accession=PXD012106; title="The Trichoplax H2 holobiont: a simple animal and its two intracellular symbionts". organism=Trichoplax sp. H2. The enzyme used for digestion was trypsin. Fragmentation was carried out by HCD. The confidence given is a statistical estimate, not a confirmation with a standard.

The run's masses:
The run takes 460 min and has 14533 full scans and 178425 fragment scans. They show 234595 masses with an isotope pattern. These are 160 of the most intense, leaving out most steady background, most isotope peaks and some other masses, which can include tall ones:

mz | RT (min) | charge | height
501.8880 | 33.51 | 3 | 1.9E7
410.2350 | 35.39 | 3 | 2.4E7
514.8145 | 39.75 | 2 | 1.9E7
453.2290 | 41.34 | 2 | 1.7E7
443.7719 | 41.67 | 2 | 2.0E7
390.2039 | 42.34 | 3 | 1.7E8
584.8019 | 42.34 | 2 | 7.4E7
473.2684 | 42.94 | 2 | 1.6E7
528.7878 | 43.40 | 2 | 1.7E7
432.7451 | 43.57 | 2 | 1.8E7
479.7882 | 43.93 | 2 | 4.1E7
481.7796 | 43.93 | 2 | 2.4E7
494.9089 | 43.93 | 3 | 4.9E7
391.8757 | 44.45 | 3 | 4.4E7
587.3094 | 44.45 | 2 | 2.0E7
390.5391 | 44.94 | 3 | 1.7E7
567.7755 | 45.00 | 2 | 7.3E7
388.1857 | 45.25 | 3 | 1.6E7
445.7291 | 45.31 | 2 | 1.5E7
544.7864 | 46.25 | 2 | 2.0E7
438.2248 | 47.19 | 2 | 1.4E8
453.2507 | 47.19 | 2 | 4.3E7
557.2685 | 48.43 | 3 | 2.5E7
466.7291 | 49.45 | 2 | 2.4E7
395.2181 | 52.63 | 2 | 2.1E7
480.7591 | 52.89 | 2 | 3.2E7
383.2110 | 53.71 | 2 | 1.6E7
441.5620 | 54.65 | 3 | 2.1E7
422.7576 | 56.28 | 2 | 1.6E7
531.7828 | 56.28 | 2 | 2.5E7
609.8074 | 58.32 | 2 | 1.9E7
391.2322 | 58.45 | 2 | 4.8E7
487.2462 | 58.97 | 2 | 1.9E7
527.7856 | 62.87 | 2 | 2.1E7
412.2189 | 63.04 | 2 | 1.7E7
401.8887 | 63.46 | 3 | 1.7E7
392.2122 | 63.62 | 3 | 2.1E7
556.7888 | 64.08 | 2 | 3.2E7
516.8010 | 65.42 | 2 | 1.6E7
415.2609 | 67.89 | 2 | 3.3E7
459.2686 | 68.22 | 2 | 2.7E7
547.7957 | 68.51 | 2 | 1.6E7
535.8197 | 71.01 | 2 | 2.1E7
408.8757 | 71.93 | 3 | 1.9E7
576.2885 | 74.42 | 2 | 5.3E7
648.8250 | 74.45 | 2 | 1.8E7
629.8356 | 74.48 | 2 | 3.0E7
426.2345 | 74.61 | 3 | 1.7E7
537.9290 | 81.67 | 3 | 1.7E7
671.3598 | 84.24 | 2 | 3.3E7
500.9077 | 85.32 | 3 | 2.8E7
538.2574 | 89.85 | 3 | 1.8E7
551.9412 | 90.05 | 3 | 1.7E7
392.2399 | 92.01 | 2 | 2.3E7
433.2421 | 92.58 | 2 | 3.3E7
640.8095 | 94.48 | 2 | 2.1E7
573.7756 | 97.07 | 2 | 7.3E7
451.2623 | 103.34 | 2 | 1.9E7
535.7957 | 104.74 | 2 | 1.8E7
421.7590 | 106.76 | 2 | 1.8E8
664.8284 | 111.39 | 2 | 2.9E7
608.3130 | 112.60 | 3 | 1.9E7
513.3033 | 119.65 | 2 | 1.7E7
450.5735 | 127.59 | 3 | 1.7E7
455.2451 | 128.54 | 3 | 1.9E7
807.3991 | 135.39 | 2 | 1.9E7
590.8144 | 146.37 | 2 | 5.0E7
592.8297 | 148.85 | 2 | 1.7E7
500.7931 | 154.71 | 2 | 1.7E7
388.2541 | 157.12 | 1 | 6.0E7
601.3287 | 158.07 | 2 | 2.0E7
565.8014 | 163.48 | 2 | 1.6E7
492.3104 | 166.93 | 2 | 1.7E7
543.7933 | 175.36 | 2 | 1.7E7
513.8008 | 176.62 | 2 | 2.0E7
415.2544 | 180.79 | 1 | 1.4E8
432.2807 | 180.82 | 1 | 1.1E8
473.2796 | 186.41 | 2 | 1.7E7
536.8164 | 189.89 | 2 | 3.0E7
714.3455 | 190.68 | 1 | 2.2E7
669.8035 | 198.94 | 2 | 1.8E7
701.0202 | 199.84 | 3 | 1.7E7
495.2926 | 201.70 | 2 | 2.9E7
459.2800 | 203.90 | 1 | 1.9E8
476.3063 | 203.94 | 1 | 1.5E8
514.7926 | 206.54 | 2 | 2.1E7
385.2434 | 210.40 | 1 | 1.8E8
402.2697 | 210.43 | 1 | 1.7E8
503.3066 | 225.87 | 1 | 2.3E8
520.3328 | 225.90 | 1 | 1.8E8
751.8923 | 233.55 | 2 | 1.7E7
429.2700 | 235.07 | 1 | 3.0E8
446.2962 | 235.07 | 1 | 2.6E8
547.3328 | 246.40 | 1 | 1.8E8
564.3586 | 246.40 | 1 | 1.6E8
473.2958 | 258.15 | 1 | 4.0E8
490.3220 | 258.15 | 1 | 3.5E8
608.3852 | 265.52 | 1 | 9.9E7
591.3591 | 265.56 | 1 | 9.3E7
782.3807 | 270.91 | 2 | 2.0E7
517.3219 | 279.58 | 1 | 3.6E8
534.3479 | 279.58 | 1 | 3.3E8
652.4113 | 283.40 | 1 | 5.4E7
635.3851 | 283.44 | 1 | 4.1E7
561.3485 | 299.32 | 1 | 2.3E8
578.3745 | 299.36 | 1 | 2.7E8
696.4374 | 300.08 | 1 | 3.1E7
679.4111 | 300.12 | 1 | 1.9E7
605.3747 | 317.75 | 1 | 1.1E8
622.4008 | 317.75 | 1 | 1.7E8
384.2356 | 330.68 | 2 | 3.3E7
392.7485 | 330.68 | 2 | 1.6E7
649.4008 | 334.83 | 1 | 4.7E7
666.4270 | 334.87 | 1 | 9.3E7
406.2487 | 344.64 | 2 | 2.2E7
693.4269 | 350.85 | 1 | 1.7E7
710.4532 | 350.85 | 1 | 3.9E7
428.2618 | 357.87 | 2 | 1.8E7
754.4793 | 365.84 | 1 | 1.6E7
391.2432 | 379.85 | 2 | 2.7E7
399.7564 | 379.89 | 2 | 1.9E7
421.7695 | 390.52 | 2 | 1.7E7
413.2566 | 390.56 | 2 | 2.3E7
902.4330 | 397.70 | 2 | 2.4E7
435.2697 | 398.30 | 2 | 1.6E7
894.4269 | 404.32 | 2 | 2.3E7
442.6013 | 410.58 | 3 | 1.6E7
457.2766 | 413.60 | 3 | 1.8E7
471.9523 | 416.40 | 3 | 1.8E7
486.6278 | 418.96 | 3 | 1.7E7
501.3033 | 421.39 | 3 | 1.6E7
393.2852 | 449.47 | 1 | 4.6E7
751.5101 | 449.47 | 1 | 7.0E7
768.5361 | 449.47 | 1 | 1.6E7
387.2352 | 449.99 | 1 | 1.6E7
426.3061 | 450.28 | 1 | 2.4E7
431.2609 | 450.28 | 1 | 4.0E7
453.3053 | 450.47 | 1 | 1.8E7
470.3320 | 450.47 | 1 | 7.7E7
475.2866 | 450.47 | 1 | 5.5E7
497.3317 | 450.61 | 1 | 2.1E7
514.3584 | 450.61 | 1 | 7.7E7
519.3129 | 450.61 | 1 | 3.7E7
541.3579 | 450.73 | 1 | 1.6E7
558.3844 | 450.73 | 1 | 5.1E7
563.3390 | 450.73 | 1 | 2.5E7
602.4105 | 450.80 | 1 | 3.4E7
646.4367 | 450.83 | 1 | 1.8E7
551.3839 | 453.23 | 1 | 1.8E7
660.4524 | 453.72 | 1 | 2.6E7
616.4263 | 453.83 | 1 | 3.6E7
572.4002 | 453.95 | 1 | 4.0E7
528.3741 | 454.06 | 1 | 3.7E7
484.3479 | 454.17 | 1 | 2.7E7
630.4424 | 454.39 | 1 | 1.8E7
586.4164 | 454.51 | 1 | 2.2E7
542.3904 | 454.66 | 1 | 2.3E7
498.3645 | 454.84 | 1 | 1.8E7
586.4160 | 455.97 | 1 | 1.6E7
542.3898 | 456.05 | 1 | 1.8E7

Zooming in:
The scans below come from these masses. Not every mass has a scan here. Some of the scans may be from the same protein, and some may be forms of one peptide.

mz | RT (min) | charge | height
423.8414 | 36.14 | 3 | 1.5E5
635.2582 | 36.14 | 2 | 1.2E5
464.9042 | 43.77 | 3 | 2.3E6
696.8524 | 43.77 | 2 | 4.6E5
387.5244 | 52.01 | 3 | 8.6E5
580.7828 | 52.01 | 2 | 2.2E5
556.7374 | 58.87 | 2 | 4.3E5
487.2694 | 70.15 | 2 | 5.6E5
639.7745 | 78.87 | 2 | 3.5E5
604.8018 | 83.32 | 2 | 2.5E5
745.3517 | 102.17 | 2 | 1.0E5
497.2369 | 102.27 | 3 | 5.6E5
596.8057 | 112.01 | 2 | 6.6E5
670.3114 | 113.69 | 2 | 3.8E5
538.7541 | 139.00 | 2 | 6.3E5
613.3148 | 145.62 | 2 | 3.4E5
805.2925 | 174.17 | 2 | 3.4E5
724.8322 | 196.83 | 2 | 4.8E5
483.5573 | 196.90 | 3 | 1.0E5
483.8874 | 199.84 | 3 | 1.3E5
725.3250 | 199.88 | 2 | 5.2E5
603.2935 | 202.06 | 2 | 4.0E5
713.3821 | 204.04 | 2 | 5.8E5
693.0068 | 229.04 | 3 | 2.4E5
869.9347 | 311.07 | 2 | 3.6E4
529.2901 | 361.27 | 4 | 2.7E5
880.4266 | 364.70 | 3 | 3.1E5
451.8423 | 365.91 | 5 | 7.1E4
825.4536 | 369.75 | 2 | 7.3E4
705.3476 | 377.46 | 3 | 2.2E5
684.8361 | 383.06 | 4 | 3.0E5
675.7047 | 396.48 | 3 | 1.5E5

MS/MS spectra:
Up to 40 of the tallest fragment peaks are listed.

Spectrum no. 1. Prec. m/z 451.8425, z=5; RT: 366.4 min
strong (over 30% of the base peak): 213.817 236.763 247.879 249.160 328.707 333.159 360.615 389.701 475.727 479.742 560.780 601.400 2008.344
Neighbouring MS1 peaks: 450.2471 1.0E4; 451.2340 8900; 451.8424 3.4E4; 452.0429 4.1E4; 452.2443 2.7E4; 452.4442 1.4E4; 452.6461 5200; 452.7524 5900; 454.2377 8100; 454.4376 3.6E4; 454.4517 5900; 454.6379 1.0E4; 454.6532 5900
Best hit: IGHGYHLVQDEELYNVIKK 0.60
Source protein: adenosine deaminase (TRIADDRAFT_61081, B3S9Z6, Trichoplax adhaerens), if the peptide is right
Peak assignments: 601.400 -> y5; 333.159 -> b6(2+); 389.701 -> b7(2+) +L; 560.780 -> b10(2+) +VQD

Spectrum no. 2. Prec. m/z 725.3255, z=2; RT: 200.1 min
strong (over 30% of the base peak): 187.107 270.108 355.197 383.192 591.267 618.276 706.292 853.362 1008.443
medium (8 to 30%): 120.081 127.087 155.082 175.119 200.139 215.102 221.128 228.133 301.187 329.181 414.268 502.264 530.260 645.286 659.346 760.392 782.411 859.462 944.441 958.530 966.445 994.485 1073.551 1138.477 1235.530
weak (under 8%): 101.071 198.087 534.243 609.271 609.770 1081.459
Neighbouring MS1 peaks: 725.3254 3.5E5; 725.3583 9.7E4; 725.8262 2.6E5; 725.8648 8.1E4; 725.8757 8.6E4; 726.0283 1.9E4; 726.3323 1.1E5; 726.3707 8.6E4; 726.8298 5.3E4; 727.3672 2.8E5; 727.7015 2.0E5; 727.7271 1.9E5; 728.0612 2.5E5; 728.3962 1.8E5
Best hit: DVPGDIFN[+0.9840]GAC[+57.0215]QR 0.99
Source protein: Glucose-6-phosphate 1-dehydrogenase (TRIADDRAFT_24087, B3RUQ3, Trichoplax adhaerens)
Peak assignments: 175.119 -> y1 +R; 534.243 -> y4 +AC[+57.0215]Q; 591.267 -> y5 +G; 706.292 -> y6 +N[+0.9840]; 853.362 -> y7 +F; 966.445 -> y8 +I; 1081.459 -> y9 +D; 1138.477 -> y10 +G; 1235.530 -> y11 +P; 618.276 -> y11(2+); 215.102 -> b2 +DV; 609.271 -> y11-H2O(2+); 609.770 -> y11-NH3(2+); 187.107 -> a2; 127.087 -> PG-CO internal; 155.082 -> PG internal; 270.108 -> PGD internal; 383.192 -> PGDI internal; 530.260 -> PGDIF internal; 645.286 -> PGDIFN[+0.9840] internal; 101.071 -> Imm-Q; 120.081 -> Imm-F

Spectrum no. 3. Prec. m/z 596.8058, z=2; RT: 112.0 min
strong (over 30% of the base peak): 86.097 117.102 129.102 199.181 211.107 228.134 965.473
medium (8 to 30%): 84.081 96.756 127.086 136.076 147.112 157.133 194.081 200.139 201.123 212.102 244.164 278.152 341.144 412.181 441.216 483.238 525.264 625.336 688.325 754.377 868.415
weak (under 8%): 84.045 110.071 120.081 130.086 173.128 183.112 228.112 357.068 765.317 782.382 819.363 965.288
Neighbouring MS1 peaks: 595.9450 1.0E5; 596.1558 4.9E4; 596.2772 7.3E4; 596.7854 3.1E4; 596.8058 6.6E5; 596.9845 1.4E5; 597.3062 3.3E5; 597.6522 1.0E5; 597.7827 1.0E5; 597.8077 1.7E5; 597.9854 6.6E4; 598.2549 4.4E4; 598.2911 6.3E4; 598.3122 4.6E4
Best hit: VQPNEAIYMK 0.99
Source protein: Glucose-6-phosphate 1-dehydrogenase (TRIADDRAFT_24087, B3RUQ3, Trichoplax adhaerens)
Peak assignments: 147.112 -> y1 +K; 278.152 -> y2 +M; 441.216 -> y3 +Y; 625.336 -> y5 +AI; 754.377 -> y6 +E; 868.415 -> y7 +N; 965.473 -> y8 +P; 483.238 -> y8(2+); 228.134 -> b2 +VQ; 129.102 -> y1-H2O; 130.086 -> y1-NH3; 211.107 -> b2-NH3; 200.139 -> a2; 212.102 -> PN internal; 341.144 -> PNE internal; 412.181 -> PNEA internal; 525.264 -> PNEAI internal; 688.325 -> PNEAIY internal; 84.045 -> Imm-E-H2O; 84.081 -> Imm-K-NH3; 86.097 -> Imm-L/I; 136.076 -> Imm-Y

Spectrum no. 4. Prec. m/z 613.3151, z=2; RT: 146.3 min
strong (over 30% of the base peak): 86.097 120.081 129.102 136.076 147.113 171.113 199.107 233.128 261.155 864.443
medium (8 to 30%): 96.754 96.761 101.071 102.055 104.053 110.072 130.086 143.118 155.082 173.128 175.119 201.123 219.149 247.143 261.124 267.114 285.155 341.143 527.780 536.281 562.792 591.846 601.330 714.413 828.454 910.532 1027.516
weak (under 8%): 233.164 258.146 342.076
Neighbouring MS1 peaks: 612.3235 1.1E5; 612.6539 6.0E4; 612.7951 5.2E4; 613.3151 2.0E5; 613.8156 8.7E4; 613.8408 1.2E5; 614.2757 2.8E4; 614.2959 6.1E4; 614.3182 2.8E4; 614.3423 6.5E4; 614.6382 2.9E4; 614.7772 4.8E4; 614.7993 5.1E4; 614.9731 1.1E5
Best hit: TPYGASIFQNK 0.99
Source protein: Groucho/TLE N-terminal Q-rich domain-containing protein (TRIADDRAFT_49955, B3RR30, Trichoplax adhaerens)
Peak assignments: 147.113 -> y1 +K; 261.155 -> y2 +N; 536.281 -> y4 +FQ; 1027.516 -> y9; 562.792 -> y10(2+) +P; 199.107 -> b2 +TP; 129.102 -> y1-H2O; 130.086 -> y1-NH3; 171.113 -> a2; 173.128 -> SI-CO internal; 201.123 -> SI internal; 233.128 -> PY-CO internal; 261.124 -> PY internal; 86.097 -> Imm-L/I; 101.071 -> Imm-Q; 120.081 -> Imm-F; 136.076 -> Imm-Y

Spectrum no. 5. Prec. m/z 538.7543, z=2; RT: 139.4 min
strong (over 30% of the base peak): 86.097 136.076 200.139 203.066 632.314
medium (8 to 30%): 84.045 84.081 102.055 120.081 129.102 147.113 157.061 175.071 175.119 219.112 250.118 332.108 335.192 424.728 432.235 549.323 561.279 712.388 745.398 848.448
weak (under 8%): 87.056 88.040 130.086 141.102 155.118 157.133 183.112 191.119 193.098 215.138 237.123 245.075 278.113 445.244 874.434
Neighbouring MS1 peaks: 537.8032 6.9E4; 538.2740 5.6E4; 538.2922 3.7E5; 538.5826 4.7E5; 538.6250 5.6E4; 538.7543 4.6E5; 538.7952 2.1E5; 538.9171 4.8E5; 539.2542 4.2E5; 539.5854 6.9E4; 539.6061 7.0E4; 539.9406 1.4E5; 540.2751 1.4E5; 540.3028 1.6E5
Best hit: SDELAEAWR 0.99
Source protein: Glucose-6-phosphate 1-dehydrogenase (TRIADDRAFT_24087, B3RUQ3, Trichoplax adhaerens)
Peak assignments: 175.119 -> y1 +R; 432.235 -> y3 +AW; 561.279 -> y4 +E; 632.314 -> y5 +A; 745.398 -> y6 +L; 874.434 -> y7 +E; 203.066 -> b2 +SD; 332.108 -> b3 +E; 175.071 -> a2; 84.045 -> Imm-E-H2O; 86.097 -> Imm-L/I; 88.040 -> Imm-D; 102.055 -> Imm-E

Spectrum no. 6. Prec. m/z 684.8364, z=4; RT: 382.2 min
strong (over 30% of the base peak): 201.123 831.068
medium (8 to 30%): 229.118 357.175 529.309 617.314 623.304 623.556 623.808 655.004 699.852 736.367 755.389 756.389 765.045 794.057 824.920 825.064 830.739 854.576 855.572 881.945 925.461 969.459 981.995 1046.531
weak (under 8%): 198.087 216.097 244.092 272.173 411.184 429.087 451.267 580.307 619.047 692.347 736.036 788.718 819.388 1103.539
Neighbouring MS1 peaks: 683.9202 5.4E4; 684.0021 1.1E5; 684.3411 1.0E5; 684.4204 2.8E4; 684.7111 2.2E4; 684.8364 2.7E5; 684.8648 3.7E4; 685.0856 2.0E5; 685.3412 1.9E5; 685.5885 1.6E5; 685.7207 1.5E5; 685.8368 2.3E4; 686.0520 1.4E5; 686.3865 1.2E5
Best hit: DLQSSNELSNHLSGLFREEELYR 0.99
Source protein: Glucose-6-phosphate 1-dehydrogenase (TRIADDRAFT_24087, B3RUQ3, Trichoplax adhaerens)
Peak assignments: 451.267 -> y3 +LYR; 580.307 -> y4 +E; 699.852 -> y11(2+); 756.389 -> y12(2+) +L; 824.920 -> y13(2+) +H; 881.945 -> y14(2+) +N; 925.461 -> y15(2+) +S; 617.314 -> y15(3+); 981.995 -> y16(2+) +L; 655.004 -> y16(3+); 1046.531 -> y17(2+) +E; 1103.539 -> y18(2+) +N; 736.036 -> y18(3+); 765.045 -> y19(3+) +S; 794.057 -> y20(3+) +S; 229.118 -> b2 +DL; 357.175 -> b3 +Q; 411.184 -> y6-NH3(2+); 201.123 -> a2; 198.087 -> QS-H2O internal; 216.097 -> QS internal; 244.092 -> NE internal

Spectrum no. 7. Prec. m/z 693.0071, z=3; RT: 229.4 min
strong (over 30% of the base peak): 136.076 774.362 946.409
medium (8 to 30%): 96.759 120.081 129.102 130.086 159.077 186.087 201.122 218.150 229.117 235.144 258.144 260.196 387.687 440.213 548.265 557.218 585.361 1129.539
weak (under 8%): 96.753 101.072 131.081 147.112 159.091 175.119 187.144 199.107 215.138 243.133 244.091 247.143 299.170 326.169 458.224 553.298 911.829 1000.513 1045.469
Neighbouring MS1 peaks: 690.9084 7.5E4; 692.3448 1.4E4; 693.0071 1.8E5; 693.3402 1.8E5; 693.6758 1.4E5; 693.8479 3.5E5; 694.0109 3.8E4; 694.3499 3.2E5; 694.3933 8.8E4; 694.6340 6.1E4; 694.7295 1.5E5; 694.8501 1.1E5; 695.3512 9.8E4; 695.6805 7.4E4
Best hit: LENTILGQYVGDPEGTGDAK 0.90
Source protein: Glucose-6-phosphate 1-dehydrogenase (TRIADDRAFT_24087, B3RUQ3, Trichoplax adhaerens)
Peak assignments: 147.112 -> y1 +K; 218.150 -> y2 +A; 548.265 -> y6; 774.362 -> y8 +PE; 387.687 -> y8(2+); 946.409 -> y10 +GD; 1045.469 -> y11 +V; 243.133 -> b2 +LE; 458.224 -> b4 +NT; 129.102 -> y1-H2O; 130.086 -> y1-NH3; 201.122 -> y2-NH3; 440.213 -> b4-H2O; 553.298 -> b5-H2O; 215.138 -> a2; 131.081 -> GT-CO internal; 159.077 -> GT internal; 186.087 -> GQ internal; 244.091 -> EN internal; 299.170 -> LGQ internal; 557.218 -> PEGTGD internal; 101.072 -> Imm-Q; 136.076 -> Imm-Y

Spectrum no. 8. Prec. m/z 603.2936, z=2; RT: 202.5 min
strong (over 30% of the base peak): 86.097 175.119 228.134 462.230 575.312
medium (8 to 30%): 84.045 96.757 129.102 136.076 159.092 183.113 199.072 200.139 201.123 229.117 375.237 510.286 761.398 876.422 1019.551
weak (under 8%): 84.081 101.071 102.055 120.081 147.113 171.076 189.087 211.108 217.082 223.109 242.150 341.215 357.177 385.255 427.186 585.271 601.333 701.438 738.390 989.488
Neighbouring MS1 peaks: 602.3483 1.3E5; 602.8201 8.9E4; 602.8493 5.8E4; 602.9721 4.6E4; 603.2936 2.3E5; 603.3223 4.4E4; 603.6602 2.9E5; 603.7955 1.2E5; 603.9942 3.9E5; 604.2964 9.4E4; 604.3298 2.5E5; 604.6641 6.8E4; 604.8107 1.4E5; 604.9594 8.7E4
Best hit: ESLDWLSAER 0.99
Source protein: adenosine deaminase (TRIADDRAFT_61081, B3S9Z6, Trichoplax adhaerens)
Peak assignments: 175.119 -> y1 +R; 462.230 -> y4 +SAE; 575.312 -> y5 +L; 761.398 -> y6 +W; 876.422 -> y7 +D; 217.082 -> b2 +ES; 199.072 -> b2-H2O; 427.186 -> b4-H2O; 102.055 -> a1; 189.087 -> a2; 183.113 -> SL-H2O internal; 201.123 -> SL internal; 229.117 -> LD internal; 84.045 -> Imm-E-H2O; 86.097 -> Imm-L/I; 159.092 -> Imm-W
Looks chimeric with: LNIQASYPAIHTDIPR (3+), giving 228.134 -> b2; 341.215 -> b3; 385.255 -> y3; 601.333 -> y5; 738.390 -> y6

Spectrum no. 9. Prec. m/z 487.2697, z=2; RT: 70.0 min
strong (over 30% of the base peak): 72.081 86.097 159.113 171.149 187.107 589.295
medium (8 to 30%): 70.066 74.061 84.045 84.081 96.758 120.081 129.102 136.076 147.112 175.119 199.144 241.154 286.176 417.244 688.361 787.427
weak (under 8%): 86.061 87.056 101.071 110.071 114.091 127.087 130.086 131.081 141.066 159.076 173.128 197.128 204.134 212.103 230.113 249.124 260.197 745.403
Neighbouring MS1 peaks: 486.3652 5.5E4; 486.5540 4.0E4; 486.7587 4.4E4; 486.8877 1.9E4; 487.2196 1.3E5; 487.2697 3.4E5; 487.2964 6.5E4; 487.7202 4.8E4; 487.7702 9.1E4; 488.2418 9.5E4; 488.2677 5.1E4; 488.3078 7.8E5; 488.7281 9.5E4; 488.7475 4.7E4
Best hit: SVVVGDGGVGK 0.99
Source protein: Uncharacterized protein (TRIADDRAFT_20140, B3RJC4, Trichoplax adhaerens)
Peak assignments: 147.112 -> y1 +K; 204.134 -> y2 +G; 417.244 -> y5 +GGV; 589.295 -> y7 +GD; 688.361 -> y8 +V; 787.427 -> y9 +V; 187.107 -> b2 +SV; 286.176 -> b3 +V; 129.102 -> y1-H2O; 130.086 -> y1-NH3; 159.113 -> a2; 171.149 -> VV-CO internal; 199.144 -> VV internal; 72.081 -> Imm-V; 84.081 -> Imm-K-NH3

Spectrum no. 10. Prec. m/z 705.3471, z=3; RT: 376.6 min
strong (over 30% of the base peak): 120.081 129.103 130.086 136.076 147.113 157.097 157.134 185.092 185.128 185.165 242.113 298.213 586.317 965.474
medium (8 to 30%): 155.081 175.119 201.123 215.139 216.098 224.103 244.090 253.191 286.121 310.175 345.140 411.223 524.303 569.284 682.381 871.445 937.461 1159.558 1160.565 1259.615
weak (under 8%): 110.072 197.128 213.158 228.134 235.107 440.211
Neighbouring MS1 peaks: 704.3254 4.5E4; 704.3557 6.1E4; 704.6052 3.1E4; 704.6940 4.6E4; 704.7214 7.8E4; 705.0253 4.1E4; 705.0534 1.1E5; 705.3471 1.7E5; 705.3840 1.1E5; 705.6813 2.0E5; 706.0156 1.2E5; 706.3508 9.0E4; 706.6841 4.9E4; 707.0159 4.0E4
Best hit: SPGMIFRPMESELDLTYK 0.90
Source protein: Glucose-6-phosphate 1-dehydrogenase (TRIADDRAFT_24087, B3RUQ3, Trichoplax adhaerens)
Peak assignments: 147.113 -> y1 +K; 310.175 -> y2 +Y; 411.223 -> y3 +T; 524.303 -> y4 +L; 871.445 -> y14(2+); 965.474 -> y16(2+) +GM; 185.092 -> b2 +SP; 242.113 -> b3 +G; 129.103 -> y1-H2O; 130.086 -> y1-NH3; 224.103 -> b3-H2O; 157.097 -> a2; 155.081 -> PG internal; 197.128 -> LT-H2O internal; 215.139 -> LT internal; 286.121 -> PGM internal; 120.081 -> Imm-F; 136.076 -> Imm-Y

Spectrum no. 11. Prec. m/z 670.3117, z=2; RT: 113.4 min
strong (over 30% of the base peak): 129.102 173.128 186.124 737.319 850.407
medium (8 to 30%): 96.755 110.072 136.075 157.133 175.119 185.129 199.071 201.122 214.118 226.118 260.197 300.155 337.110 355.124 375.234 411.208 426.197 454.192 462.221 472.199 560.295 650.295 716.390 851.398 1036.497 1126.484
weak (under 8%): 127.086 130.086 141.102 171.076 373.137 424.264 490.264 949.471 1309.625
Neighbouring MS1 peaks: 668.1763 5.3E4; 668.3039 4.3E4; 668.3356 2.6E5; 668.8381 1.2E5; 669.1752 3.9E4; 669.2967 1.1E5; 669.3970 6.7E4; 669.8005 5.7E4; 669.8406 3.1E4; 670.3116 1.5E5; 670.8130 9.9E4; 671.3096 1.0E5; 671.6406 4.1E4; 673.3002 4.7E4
Best hit: ESSSVLSC[+57.0215]DISR 0.99
Source protein: Groucho/TLE N-terminal Q-rich domain-containing protein (TRIADDRAFT_49955, B3RR30, Trichoplax adhaerens)
Peak assignments: 175.119 -> y1 +R; 375.234 -> y3 +IS; 490.264 -> y4 +D; 650.295 -> y5 +C[+57.0215]; 737.319 -> y6 +S; 850.407 -> y7 +L; 949.471 -> y8 +V; 1036.497 -> y9 +S; 199.071 -> b2-H2O; 373.137 -> b4-H2O; 472.199 -> b5-H2O

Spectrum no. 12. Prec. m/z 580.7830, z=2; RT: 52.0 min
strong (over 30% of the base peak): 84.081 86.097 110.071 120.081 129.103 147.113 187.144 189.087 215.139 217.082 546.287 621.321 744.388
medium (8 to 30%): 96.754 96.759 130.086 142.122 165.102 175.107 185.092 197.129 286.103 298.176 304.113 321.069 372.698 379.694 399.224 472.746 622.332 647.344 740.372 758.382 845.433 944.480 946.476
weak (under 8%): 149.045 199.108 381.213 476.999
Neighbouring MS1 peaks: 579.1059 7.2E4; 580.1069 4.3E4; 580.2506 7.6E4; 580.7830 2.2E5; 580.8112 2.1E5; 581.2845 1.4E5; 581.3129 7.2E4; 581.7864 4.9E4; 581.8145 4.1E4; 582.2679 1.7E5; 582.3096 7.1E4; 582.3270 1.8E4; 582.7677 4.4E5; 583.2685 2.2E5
Best hit: SESVHPETFK 0.99
Source protein: RRM domain-containing protein (TRIADDRAFT_6541, B3S8Q0, Trichoplax adhaerens)
Peak assignments: 147.113 -> y1 +K; 621.321 -> y5; 758.382 -> y6 +H; 379.694 -> y6(2+); 944.480 -> y8 +SV; 472.746 -> y8(2+); 217.082 -> b2 +SE; 304.113 -> b3 +S; 129.103 -> y1-H2O; 130.086 -> y1-NH3; 740.372 -> y6-H2O; 286.103 -> b3-H2O; 189.087 -> a2; 84.081 -> Imm-K-NH3; 110.071 -> Imm-H; 120.081 -> Imm-F
Looks chimeric with: ITTTPTPTSNK (2+), giving 215.139 -> b2; 546.287 -> y5; 744.388 -> y7; 845.433 -> y8; 946.476 -> y9

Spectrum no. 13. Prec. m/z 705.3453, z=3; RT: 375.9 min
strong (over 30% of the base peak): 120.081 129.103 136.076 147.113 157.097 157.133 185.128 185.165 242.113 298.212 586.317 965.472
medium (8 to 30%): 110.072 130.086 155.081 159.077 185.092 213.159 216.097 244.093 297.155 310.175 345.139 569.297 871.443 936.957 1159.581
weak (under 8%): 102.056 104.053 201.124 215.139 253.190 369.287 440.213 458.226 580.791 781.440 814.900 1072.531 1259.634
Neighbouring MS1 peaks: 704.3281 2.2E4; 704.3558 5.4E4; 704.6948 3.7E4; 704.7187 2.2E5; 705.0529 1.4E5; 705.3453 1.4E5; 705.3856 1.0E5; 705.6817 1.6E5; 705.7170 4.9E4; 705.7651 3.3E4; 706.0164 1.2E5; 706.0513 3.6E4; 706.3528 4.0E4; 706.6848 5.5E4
Same precursor as scan 10. The peaks in common include that scan's b2, b3, y1, y2, y14(2+) and y16(2+).
Best hit: SPGMIFRPMESELDLTYK 0.90
Source protein: Glucose-6-phosphate 1-dehydrogenase (TRIADDRAFT_24087, B3RUQ3, Trichoplax adhaerens)
Peak assignments: 147.113 -> y1 +K; 310.175 -> y2 +Y; 814.900 -> y13(2+); 871.443 -> y14(2+) +I; 936.957 -> y15(2+) +M; 965.472 -> y16(2+) +G; 185.092 -> b2 +SP; 242.113 -> b3 +G; 129.103 -> y1-H2O; 130.086 -> y1-NH3; 157.097 -> a2; 102.056 -> Imm-E; 104.053 -> Imm-M; 120.081 -> Imm-F; 136.076 -> Imm-Y

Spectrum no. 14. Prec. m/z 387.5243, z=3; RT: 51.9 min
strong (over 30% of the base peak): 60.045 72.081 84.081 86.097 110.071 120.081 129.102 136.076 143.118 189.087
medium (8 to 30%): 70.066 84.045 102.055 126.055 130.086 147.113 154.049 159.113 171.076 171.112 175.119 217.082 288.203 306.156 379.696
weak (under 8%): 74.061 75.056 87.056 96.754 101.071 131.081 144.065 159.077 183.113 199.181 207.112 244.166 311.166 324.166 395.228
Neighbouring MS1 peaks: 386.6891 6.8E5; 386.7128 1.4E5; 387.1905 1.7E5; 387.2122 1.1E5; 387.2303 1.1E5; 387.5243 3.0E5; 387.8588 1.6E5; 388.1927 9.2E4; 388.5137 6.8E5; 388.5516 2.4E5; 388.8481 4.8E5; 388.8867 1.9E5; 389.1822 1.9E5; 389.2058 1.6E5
The same neutral mass as scan 12, in a different charge state and at about the same time. Shared peaks include scan 12's b2, y1 and y6(2+).
Best hit: SESVHPETFK 0.98
Source protein: RRM domain-containing protein (TRIADDRAFT_6541, B3S8Q0, Trichoplax adhaerens)
Peak assignments: 147.113 -> y1 +K; 74.061 -> y1(2+); 395.228 -> y3 +TF; 311.166 -> y5(2+) +PE; 379.696 -> y6(2+) +H; 217.082 -> b2 +SE; 129.102 -> y1-H2O; 130.086 -> y1-NH3; 60.045 -> a1; 189.087 -> a2; 306.156 -> SVH-H2O internal; 324.166 -> SVH internal; 70.066 -> Imm-P; 72.081 -> Imm-V; 84.045 -> Imm-E-H2O; 84.081 -> Imm-K-NH3; 102.055 -> Imm-E; 110.071 -> Imm-H; 120.081 -> Imm-F

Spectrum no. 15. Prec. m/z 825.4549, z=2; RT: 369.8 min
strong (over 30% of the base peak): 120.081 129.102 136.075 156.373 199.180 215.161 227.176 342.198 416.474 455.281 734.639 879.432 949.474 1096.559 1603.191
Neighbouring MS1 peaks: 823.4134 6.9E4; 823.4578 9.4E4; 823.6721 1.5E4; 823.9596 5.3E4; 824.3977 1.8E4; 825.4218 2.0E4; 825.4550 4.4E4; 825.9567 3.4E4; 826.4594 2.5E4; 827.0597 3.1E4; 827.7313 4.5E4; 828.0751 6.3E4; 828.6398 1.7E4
Best hit: LLLDVFAGTQGNFVR 0.90
Source protein: Glucose-6-phosphate 1-dehydrogenase (TRIADDRAFT_24087, B3RUQ3, Trichoplax adhaerens)
Peak assignments: 949.474 -> y9; 1096.559 -> y10 +F; 227.176 -> b2 +LL; 455.281 -> b4 +LD; 199.180 -> a2; 120.081 -> Imm-F

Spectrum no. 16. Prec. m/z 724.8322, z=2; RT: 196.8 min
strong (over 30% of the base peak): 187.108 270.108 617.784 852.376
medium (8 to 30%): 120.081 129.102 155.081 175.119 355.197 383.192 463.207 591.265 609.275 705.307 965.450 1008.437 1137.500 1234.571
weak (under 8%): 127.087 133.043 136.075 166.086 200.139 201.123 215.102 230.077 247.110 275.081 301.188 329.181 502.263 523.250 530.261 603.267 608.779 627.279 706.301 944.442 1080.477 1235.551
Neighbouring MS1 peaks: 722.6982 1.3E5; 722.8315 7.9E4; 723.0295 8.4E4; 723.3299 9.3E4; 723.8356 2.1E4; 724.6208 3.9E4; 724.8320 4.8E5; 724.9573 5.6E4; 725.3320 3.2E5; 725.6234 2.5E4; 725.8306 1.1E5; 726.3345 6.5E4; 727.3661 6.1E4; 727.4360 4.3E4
Relative to scan 2, this peptide measures about 0.99 Da lighter. Recurring here: scan 2's b2, y1 and y5. Shifted by that mass, divided by the ion's charge: scan 2's y6 to 705.307, y7 to 852.376, y9 to 1080.477, y10 to 1137.500, y11(2+) to 617.784.
Best hit: DVPGDIFNGAC[+57.0215]QR 0.99
Source protein: Glucose-6-phosphate 1-dehydrogenase (TRIADDRAFT_24087, B3RUQ3, Trichoplax adhaerens)
Peak assignments: 175.119 -> y1 +R; 463.207 -> y3 +C[+57.0215]Q; 591.265 -> y5 +GA; 705.307 -> y6 +N; 852.376 -> y7 +F; 1080.477 -> y9 +DI; 1137.500 -> y10 +G; 1234.571 -> y11 +P; 617.784 -> y11(2+); 215.102 -> b2 +DV; 608.779 -> y11-H2O(2+); 609.275 -> y11-NH3(2+); 187.108 -> a2; 127.087 -> PG-CO internal; 155.081 -> PG internal; 270.108 -> PGD internal; 383.192 -> PGDI internal; 530.261 -> PGDIF internal; 120.081 -> Imm-F; 133.043 -> Imm-C(cam)

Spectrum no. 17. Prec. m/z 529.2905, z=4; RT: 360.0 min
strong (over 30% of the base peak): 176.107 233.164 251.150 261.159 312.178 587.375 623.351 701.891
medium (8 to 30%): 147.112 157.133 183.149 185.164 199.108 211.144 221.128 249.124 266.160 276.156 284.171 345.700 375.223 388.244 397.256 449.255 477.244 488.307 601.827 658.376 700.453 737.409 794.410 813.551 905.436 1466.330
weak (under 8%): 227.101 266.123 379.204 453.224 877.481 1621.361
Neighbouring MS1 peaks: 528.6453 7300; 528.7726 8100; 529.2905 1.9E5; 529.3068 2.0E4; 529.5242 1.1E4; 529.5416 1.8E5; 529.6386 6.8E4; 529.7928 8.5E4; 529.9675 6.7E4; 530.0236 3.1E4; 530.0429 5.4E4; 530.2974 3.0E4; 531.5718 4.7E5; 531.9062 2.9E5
Best hit: IFTPILHQIEQGNPELHK 0.90
Source protein: Glucose-6-phosphate 1-dehydrogenase (TRIADDRAFT_24087, B3RUQ3, Trichoplax adhaerens)
Peak assignments: 147.112 -> y1 +K; 284.171 -> y2 +H; 397.256 -> y3 +L; 176.107 -> y4(3+) +E; 623.351 -> y5 +P; 312.178 -> y5(2+); 794.410 -> y7 +GN; 477.244 -> y12(3+); 261.159 -> b2 +IF; 266.160 -> y2-H2O; 905.436 -> y8-NH3; 453.224 -> y8-NH3(2+); 233.164 -> a2; 183.149 -> PI-CO internal; 199.108 -> TP internal; 211.144 -> PI internal; 221.128 -> FT-CO internal; 227.101 -> PE internal; 249.124 -> FT internal; 251.150 -> LH internal; 266.123 -> HQ internal; 379.204 -> LHQ internal

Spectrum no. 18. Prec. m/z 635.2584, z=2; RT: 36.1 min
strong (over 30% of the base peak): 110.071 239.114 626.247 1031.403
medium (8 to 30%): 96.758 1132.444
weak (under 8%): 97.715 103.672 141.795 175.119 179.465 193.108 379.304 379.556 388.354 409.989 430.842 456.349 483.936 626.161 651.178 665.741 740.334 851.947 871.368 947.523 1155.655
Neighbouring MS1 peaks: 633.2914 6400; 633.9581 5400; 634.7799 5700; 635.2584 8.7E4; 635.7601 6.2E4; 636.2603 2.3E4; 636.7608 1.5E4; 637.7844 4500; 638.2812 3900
Best hit: HTC[+57.0215]MSGSGYNR 0.99
Source protein: Glucose-6-phosphate 1-dehydrogenase (TRIADDRAFT_24087, B3RUQ3, Trichoplax adhaerens)
Peak assignments: 175.119 -> y1 +R; 740.334 -> y7; 871.368 -> y8 +M; 1031.403 -> y9 +C[+57.0215]; 1132.444 -> y10 +T; 239.114 -> b2 +HT; 626.247 -> prec-H2O(2+); 110.071 -> Imm-H

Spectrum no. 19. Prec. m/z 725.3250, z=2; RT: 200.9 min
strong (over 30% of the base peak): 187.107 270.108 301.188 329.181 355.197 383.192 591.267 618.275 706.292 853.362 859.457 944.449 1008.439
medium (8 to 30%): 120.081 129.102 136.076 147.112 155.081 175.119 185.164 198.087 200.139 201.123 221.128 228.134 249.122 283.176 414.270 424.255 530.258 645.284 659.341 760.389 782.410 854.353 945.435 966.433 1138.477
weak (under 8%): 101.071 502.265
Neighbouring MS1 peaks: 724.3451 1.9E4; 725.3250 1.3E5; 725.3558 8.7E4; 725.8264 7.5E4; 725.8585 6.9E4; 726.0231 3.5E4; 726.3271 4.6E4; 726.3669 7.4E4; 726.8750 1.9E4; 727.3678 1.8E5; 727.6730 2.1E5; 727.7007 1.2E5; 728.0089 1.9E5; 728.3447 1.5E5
The same precursor as scan 2. Shared peaks include that scan's y1, y5, y6, y7, y8, y10 and y11(2+).
Best hit: DVPGDIFN[+0.9840]GAC[+57.0215]QR 0.99
Source protein: Glucose-6-phosphate 1-dehydrogenase (TRIADDRAFT_24087, B3RUQ3, Trichoplax adhaerens)
Peak assignments: 175.119 -> y1 +R; 591.267 -> y5; 706.292 -> y6 +N[+0.9840]; 853.362 -> y7 +F; 966.433 -> y8 +I; 1138.477 -> y10 +GD; 618.275 -> y11(2+) +P; 187.107 -> a2; 270.108 -> PGD internal; 383.192 -> PGDI internal; 530.258 -> PGDIF internal; 645.284 -> PGDIFN[+0.9840] internal; 101.071 -> Imm-Q; 120.081 -> Imm-F

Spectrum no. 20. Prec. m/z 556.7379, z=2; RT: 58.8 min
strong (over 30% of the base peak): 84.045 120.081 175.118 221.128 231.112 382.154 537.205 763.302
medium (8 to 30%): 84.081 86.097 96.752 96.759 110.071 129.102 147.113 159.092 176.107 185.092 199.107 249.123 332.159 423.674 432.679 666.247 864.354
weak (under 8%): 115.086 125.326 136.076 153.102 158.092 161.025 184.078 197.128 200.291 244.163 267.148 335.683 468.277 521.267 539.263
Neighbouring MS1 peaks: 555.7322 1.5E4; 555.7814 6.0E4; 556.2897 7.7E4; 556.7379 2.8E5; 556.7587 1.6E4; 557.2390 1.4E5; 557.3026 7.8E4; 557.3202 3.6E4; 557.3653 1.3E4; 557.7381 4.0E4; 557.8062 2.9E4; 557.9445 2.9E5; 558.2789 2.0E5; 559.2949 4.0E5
Best hit: FTTPESC[+57.0215]DR 0.99
Source protein: Groucho/TLE N-terminal Q-rich domain-containing protein (TRIADDRAFT_49955, B3RR30, Trichoplax adhaerens)
Peak assignments: 175.118 -> y1 +R; 537.205 -> y4 +SC[+57.0215]D; 666.247 -> y5 +E; 763.302 -> y6 +P; 382.154 -> y6(2+); 864.354 -> y7 +T; 432.679 -> y7(2+); 249.123 -> b2 +FT; 158.092 -> y1-NH3; 423.674 -> y7-H2O(2+); 231.112 -> b2-H2O; 332.159 -> b3-H2O; 221.128 -> a2; 199.107 -> TP internal; 84.045 -> Imm-E-H2O; 120.081 -> Imm-F

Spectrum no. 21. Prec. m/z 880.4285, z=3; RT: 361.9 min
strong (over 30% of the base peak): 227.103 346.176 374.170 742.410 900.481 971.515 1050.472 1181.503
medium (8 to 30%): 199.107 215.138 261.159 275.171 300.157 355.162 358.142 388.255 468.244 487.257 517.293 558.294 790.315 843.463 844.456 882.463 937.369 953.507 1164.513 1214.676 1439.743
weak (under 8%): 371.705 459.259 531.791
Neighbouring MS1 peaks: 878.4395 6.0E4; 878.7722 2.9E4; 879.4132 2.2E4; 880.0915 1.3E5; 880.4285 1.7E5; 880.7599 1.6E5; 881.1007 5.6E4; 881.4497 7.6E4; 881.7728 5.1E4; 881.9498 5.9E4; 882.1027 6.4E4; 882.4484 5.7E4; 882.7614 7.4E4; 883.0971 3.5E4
Best hit: none found

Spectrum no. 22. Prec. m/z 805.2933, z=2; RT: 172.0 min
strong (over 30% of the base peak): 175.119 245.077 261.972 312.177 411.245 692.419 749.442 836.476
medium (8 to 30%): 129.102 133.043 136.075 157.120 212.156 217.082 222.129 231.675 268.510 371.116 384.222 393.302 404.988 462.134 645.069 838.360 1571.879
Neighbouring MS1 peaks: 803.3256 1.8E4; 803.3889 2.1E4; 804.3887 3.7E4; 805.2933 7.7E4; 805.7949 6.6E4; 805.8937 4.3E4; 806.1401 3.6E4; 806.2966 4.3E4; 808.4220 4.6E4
Best hit: no confident match

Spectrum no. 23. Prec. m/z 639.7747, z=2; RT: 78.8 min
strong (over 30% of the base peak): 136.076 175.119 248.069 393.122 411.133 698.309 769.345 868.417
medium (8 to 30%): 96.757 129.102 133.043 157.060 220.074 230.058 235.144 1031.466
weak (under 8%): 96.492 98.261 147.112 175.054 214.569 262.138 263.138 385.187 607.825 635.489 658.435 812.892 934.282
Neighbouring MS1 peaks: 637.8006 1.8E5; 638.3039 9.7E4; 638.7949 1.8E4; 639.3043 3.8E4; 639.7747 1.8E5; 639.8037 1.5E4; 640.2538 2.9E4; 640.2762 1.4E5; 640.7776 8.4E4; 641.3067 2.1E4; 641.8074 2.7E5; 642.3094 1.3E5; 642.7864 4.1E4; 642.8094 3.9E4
Best hit: C[+57.0215]SYVAGSYTDR 0.99
Source protein: Glucose-6-phosphate 1-dehydrogenase (TRIADDRAFT_24087, B3RUQ3, Trichoplax adhaerens)
Peak assignments: 175.119 -> y1 +R; 698.309 -> y6; 769.345 -> y7 +A; 868.417 -> y8 +V; 248.069 -> b2 +C[+57.0215]S; 411.133 -> b3 +Y; 230.058 -> b2-H2O; 393.122 -> b3-H2O; 133.043 -> a1; 220.074 -> a2; 235.144 -> YV-CO internal; 263.138 -> YV internal; 136.076 -> Imm-Y

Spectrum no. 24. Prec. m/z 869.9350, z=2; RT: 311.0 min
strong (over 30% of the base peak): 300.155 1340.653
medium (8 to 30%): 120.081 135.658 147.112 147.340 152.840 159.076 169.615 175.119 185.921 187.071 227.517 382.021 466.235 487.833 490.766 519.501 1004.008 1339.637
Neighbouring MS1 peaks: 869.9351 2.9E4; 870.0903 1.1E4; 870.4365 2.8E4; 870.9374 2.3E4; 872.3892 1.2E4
Best hit: DALVPENTWFVGYAR selected as M+1 0.90
Source protein: Glucose-6-phosphate 1-dehydrogenase (TRIADDRAFT_24087, B3RUQ3, Trichoplax adhaerens)
Peak assignments: 175.119 -> y1 +R; 466.235 -> y4 +GYA; 1339.637 -> y11; 187.071 -> b2 +DA; 300.155 -> b3 +L; 159.076 -> a2; 120.081 -> Imm-F

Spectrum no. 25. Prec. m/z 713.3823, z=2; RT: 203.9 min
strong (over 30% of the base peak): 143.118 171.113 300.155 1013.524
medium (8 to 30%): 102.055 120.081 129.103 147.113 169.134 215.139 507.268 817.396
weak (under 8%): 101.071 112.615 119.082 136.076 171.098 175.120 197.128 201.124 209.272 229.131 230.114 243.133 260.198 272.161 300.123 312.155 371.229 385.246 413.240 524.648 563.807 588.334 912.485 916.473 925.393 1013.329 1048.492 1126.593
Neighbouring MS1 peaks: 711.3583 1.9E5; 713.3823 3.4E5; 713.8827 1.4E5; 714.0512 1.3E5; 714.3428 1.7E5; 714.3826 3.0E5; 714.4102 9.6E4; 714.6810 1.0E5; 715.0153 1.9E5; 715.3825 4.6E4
Best hit: GIELPVDNAEQLK 0.99
Source protein: adenosine deaminase (TRIADDRAFT_61081, B3S9Z6, Trichoplax adhaerens)
Peak assignments: 147.113 -> y1 +K; 260.198 -> y2 +L; 588.334 -> y5 +AEQ; 817.396 -> y7 +DN; 916.473 -> y8 +V; 1013.524 -> y9 +P; 507.268 -> y9(2+); 563.807 -> y10(2+) +L; 171.113 -> b2 +GI; 300.155 -> b3 +E; 413.240 -> b4 +L; 129.103 -> y1-H2O; 371.229 -> y3-NH3; 143.118 -> a2; 272.161 -> a3; 385.246 -> a4; 169.134 -> PV-CO internal; 197.128 -> PV internal; 215.139 -> IE-CO internal; 243.133 -> IE internal; 312.155 -> PVD internal; 101.071 -> Imm-Q; 102.055 -> Imm-E

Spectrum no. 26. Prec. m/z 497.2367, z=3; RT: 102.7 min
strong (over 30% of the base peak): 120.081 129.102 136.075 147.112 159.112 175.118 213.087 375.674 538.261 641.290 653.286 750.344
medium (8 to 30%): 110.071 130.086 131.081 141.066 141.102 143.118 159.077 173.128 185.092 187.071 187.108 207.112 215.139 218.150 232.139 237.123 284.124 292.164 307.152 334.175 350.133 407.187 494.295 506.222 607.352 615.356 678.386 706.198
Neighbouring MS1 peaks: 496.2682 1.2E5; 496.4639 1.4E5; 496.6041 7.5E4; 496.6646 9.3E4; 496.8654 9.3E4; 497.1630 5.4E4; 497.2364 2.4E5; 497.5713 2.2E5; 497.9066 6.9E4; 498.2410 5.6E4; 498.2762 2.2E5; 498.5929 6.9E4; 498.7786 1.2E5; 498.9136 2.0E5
Best hit: YKDAYVPDAYER 0.99
Source protein: Glucose-6-phosphate 1-dehydrogenase (TRIADDRAFT_24087, B3RUQ3, Trichoplax adhaerens)
Peak assignments: 175.118 -> y1 +R; 538.261 -> y4 +AYE; 653.286 -> y5 +D; 750.344 -> y6 +P; 375.674 -> y6(2+); 292.164 -> b2 +YK; 407.187 -> b3 +D; 641.290 -> b5 +AY; 159.077 -> DA-CO internal; 185.092 -> PD-CO internal; 187.071 -> DA internal; 213.087 -> PD internal; 284.124 -> PDA internal; 334.175 -> AYV internal; 350.133 -> DAY internal; 136.075 -> Imm-Y

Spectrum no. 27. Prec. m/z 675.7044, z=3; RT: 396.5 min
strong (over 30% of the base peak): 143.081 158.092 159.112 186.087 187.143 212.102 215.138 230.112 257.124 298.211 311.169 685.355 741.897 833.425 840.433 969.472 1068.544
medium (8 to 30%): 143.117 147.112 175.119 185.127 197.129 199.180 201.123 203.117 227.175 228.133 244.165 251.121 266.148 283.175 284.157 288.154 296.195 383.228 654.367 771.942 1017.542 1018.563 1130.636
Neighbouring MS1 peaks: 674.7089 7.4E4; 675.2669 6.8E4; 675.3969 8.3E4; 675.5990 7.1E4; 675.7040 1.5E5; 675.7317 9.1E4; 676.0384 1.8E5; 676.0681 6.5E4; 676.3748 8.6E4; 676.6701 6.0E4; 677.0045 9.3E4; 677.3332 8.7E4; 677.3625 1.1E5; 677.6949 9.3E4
Best hit: AASVTLLTSLVEGEASHLAR 0.90
Source protein: Transcription factor AP-2 C-terminal domain-containing protein (TRIADDRAFT_27767, B3S1H5, Trichoplax adhaerens)
Peak assignments: 175.119 -> y1 +R; 654.367 -> y6; 840.433 -> y8 +GE; 969.472 -> y9 +E; 1068.544 -> y10 +V; 685.355 -> y13(2+) +TSL; 741.897 -> y14(2+) +L; 143.081 -> b2 +AA; 230.112 -> b3 +S; 158.092 -> y1-NH3; 212.102 -> b3-H2O; 311.169 -> b4-H2O; 185.127 -> LA internal; 187.143 -> TL-CO internal; 197.129 -> TL-H2O internal; 199.180 -> LL-CO internal; 201.123 -> VT internal; 215.138 -> TL internal; 227.175 -> LL internal; 288.154 -> SVT internal

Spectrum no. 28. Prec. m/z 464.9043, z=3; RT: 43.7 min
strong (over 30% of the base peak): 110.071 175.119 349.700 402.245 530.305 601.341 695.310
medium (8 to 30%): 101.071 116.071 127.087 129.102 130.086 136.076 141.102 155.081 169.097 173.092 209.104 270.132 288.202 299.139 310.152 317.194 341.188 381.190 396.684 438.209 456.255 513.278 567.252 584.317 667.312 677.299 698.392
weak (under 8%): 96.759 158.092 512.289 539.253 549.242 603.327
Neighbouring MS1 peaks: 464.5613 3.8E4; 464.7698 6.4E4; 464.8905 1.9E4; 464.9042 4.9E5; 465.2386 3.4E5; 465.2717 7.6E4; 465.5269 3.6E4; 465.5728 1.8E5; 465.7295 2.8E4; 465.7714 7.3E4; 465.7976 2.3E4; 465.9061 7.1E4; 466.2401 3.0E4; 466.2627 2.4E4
Best hit: TAHAGEAGPAQNIR 0.99
Source protein: adenosine deaminase (TRIADDRAFT_61081, B3S9Z6, Trichoplax adhaerens)
Peak assignments: 175.119 -> y1 +R; 288.202 -> y2 +I; 402.245 -> y3 +N; 530.305 -> y4 +Q; 601.341 -> y5 +A; 698.392 -> y6 +P; 349.700 -> y6(2+); 173.092 -> b2 +TA; 310.152 -> b3 +H; 381.190 -> b4 +A; 438.209 -> b5 +G; 567.252 -> b6 +E; 695.310 -> b8 +AG; 396.684 -> b9(2+) +P; 158.092 -> y1-NH3; 513.278 -> y4-NH3; 584.317 -> y5-NH3; 341.188 -> y6-NH3(2+); 155.081 -> b2-H2O; 549.242 -> b6-H2O; 677.299 -> b8-H2O; 539.253 -> a6; 667.312 -> a8; 141.102 -> PA-CO internal; 169.097 -> PA internal; 209.104 -> AH internal; 101.071 -> Imm-Q; 110.071 -> Imm-H

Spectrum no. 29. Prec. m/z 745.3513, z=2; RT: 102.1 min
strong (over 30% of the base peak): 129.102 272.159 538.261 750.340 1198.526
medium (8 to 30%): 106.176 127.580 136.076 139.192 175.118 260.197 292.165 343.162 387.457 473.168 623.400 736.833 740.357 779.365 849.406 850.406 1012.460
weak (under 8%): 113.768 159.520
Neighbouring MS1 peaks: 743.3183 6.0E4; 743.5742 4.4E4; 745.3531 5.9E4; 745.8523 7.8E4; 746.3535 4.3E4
Same neutral mass as scan 26, at another charge. Shared peaks include that scan's b2, y1, y4 and y6.
Best hit: YKDAYVPDAYER 0.99
Source protein: Glucose-6-phosphate 1-dehydrogenase (TRIADDRAFT_24087, B3RUQ3, Trichoplax adhaerens)
Peak assignments: 175.118 -> y1 +R; 538.261 -> y4 +AYE; 750.340 -> y6 +PD; 849.406 -> y7 +V; 1012.460 -> y8 +Y; 1198.526 -> y10 +DA; 292.165 -> b2 +YK; 740.357 -> b6; 736.833 -> prec-NH3(2+); 136.076 -> Imm-Y

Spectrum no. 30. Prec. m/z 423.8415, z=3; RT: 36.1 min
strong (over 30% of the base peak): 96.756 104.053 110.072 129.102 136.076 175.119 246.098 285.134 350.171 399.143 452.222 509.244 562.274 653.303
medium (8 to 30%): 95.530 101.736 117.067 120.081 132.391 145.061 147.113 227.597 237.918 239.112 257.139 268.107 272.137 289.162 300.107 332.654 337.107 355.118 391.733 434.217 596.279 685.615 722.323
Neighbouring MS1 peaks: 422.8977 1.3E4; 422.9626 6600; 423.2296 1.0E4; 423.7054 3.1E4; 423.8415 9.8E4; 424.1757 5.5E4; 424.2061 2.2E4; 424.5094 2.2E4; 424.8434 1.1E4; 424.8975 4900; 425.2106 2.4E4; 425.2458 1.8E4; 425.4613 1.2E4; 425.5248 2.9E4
Best hit: HTC[+57.0215]MSGSGYNR 0.99
Source protein: Glucose-6-phosphate 1-dehydrogenase (TRIADDRAFT_24087, B3RUQ3, Trichoplax adhaerens)
Peak assignments: 175.119 -> y1 +R; 289.162 -> y2 +N; 452.222 -> y3 +Y; 509.244 -> y4 +G; 596.279 -> y5 +S; 653.303 -> y6 +G; 239.112 -> b2 +HT; 399.143 -> b3 +C[+57.0215]; 272.137 -> y2-NH3; 434.217 -> y3-H2O; 722.323 -> y7-H2O; 300.107 -> b5-H2O(2+); 117.067 -> SG-CO internal; 145.061 -> SG internal; 104.053 -> Imm-M; 110.072 -> Imm-H; 136.076 -> Imm-Y

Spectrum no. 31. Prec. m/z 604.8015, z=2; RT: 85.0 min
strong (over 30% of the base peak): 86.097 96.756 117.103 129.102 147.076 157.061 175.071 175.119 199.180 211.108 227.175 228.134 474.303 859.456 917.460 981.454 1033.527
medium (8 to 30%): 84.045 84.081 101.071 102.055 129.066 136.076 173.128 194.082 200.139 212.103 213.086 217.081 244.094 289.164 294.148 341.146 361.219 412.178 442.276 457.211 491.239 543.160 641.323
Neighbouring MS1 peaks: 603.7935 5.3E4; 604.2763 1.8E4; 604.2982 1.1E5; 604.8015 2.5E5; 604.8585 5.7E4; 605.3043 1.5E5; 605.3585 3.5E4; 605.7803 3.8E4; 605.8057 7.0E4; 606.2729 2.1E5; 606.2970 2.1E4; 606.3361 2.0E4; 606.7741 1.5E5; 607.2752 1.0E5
Compared with scan 3, the neutral mass is about 15.99 Da heavier. Recurring here: scan 3's b2. Shifted by that mass, divided by the ion's charge: that scan's y2 to 294.148, y3 to 457.211, y8(2+) to 491.239.
Best hit: VQPNEAIYM[+15.9949]K 0.90
Source protein: Glucose-6-phosphate 1-dehydrogenase (TRIADDRAFT_24087, B3RUQ3, Trichoplax adhaerens)
Peak assignments: 294.148 -> y2 +M[+15.9949]K; 457.211 -> y3 +Y; 491.239 -> y8(2+); 228.134 -> b2 +VQ; 129.102 -> y1-H2O; 211.108 -> b2-NH3; 200.139 -> a2; 341.146 -> PNE internal; 84.045 -> Imm-E-H2O; 84.081 -> Imm-K-NH3; 86.097 -> Imm-L/I; 101.071 -> Imm-Q; 102.055 -> Imm-E; 136.076 -> Imm-Y

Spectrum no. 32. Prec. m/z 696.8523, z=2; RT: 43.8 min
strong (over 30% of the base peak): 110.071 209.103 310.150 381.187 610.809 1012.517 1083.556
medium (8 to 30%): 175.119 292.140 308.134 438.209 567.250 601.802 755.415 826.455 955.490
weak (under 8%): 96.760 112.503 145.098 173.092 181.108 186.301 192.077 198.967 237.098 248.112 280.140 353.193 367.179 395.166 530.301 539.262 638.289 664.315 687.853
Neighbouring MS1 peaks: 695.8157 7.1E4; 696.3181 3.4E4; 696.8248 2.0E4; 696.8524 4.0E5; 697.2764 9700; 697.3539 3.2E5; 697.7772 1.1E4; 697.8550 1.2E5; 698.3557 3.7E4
Same neutral mass as scan 28, at another charge and at about the same time. Recurring here: that scan's b2, b3, b4, b5, b6, y1 and y4.
Best hit: TAHAGEAGPAQNIR 0.99
Source protein: adenosine deaminase (TRIADDRAFT_61081, B3S9Z6, Trichoplax adhaerens)
Peak assignments: 175.119 -> y1 +R; 530.301 -> y4 +QNI; 755.415 -> y7 +GPA; 826.455 -> y8 +A; 955.490 -> y9 +E; 1012.517 -> y10 +G; 1083.556 -> y11 +A; 610.809 -> y12(2+) +H; 173.092 -> b2 +TA; 310.150 -> b3 +H; 381.187 -> b4 +A; 438.209 -> b5 +G; 567.250 -> b6 +E; 638.289 -> b7 +A; 601.802 -> y12-H2O(2+); 292.140 -> b3-H2O; 145.098 -> a2; 353.193 -> a4; 687.853 -> prec-H2O(2+); 181.108 -> AH-CO internal; 209.103 -> AH internal; 280.140 -> AHA internal; 395.166 -> HAGE internal; 110.071 -> Imm-H

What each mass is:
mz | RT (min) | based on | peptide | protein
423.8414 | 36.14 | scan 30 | HTC[+57.0215]MSGSGYNR | Glucose-6-phosphate 1-dehydrogenase (B3RUQ3)
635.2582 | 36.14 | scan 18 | HTC[+57.0215]MSGSGYNR | Glucose-6-phosphate 1-dehydrogenase (B3RUQ3)
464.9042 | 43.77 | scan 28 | TAHAGEAGPAQNIR | adenosine deaminase (B3S9Z6)
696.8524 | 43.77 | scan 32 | TAHAGEAGPAQNIR | adenosine deaminase (B3S9Z6)
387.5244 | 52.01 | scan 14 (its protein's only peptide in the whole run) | SESVHPETFK | RRM domain-containing protein (B3S8Q0) (rests on one peptide)
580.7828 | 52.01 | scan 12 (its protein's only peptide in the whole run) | SESVHPETFK | RRM domain-containing protein (B3S8Q0) (rests on one peptide)
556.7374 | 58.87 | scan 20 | FTTPESC[+57.0215]DR | Groucho/TLE N-terminal Q-rich domain-containing protein (B3RR30)
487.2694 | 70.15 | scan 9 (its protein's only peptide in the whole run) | SVVVGDGGVGK | Uncharacterized protein (B3RJC4) (rests on one peptide)
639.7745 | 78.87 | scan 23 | C[+57.0215]SYVAGSYTDR | Glucose-6-phosphate 1-dehydrogenase (B3RUQ3)
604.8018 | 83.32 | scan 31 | VQPNEAIYM[+15.9949]K | Glucose-6-phosphate 1-dehydrogenase (B3RUQ3)
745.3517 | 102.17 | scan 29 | YKDAYVPDAYER | Glucose-6-phosphate 1-dehydrogenase (B3RUQ3)
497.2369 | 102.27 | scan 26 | YKDAYVPDAYER | Glucose-6-phosphate 1-dehydrogenase (B3RUQ3)
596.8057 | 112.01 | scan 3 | VQPNEAIYMK | Glucose-6-phosphate 1-dehydrogenase (B3RUQ3)
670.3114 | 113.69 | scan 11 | ESSSVLSC[+57.0215]DISR | Groucho/TLE N-terminal Q-rich domain-containing protein (B3RR30)
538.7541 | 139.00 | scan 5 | SDELAEAWR | Glucose-6-phosphate 1-dehydrogenase (B3RUQ3)
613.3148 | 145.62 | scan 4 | TPYGASIFQNK | Groucho/TLE N-terminal Q-rich domain-containing protein (B3RR30)
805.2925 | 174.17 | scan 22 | unknown | -
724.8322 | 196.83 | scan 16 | DVPGDIFNGAC[+57.0215]QR | Glucose-6-phosphate 1-dehydrogenase (B3RUQ3)
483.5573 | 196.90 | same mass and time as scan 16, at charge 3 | DVPGDIFNGAC[+57.0215]QR | Glucose-6-phosphate 1-dehydrogenase (B3RUQ3)
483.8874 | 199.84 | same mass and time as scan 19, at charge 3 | DVPGDIFN[+0.9840]GAC[+57.0215]QR | Glucose-6-phosphate 1-dehydrogenase (B3RUQ3)
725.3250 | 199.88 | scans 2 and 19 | DVPGDIFN[+0.9840]GAC[+57.0215]QR | Glucose-6-phosphate 1-dehydrogenase (B3RUQ3)
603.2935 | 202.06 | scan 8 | ESLDWLSAER | adenosine deaminase (B3S9Z6)
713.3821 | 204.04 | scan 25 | GIELPVDNAEQLK | adenosine deaminase (B3S9Z6)
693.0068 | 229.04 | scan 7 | LENTILGQYVGDPEGTGDAK | Glucose-6-phosphate 1-dehydrogenase (B3RUQ3)
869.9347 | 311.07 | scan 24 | DALVPENTWFVGYAR selected as M+1 | Glucose-6-phosphate 1-dehydrogenase (B3RUQ3)
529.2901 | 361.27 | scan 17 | IFTPILHQIEQGNPELHK | Glucose-6-phosphate 1-dehydrogenase (B3RUQ3)
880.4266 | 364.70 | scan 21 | unknown | -
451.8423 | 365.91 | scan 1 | IGHGYHLVQDEELYNVIKK (uncertain) | adenosine deaminase (B3S9Z6), if the peptide is right
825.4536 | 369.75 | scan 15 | LLLDVFAGTQGNFVR | Glucose-6-phosphate 1-dehydrogenase (B3RUQ3)
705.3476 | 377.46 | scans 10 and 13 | SPGMIFRPMESELDLTYK | Glucose-6-phosphate 1-dehydrogenase (B3RUQ3)
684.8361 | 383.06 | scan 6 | DLQSSNELSNHLSGLFREEELYR | Glucose-6-phosphate 1-dehydrogenase (B3RUQ3)
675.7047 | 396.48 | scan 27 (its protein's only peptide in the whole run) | AASVTLLTSLVEGEASHLAR | Transcription factor AP-2 C-terminal domain-containing protein (B3S1H5) (rests on one peptide)

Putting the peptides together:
- Scans 2, 3, 5, 6, 7, 10, 13, 15, 16, 17, 18, 19, 23, 24, 26, 29, 30 and 31: 12 peptides of Glucose-6-phosphate 1-dehydrogenase (TRIADDRAFT_24087, B3RUQ3, Trichoplax adhaerens). These scans cover residues 20-34, 67-77, 118-128, 138-160, 262-281, 337-349, 356-365, 370-387 and 390-443 of its 476 residues.
- Scans 4, 11 and 20: 3 peptides of Groucho/TLE N-terminal Q-rich domain-containing protein (TRIADDRAFT_49955, B3RR30, Trichoplax adhaerens). These scans cover residues 18-26 and 623-645 of its 667 residues.
- Scans 8, 25, 28 and 32: 3 peptides of adenosine deaminase (TRIADDRAFT_61081, B3S9Z6, Trichoplax adhaerens). These scans cover residues 101-113 and 279-302 of its 421 residues. Scan 1 may belong here too.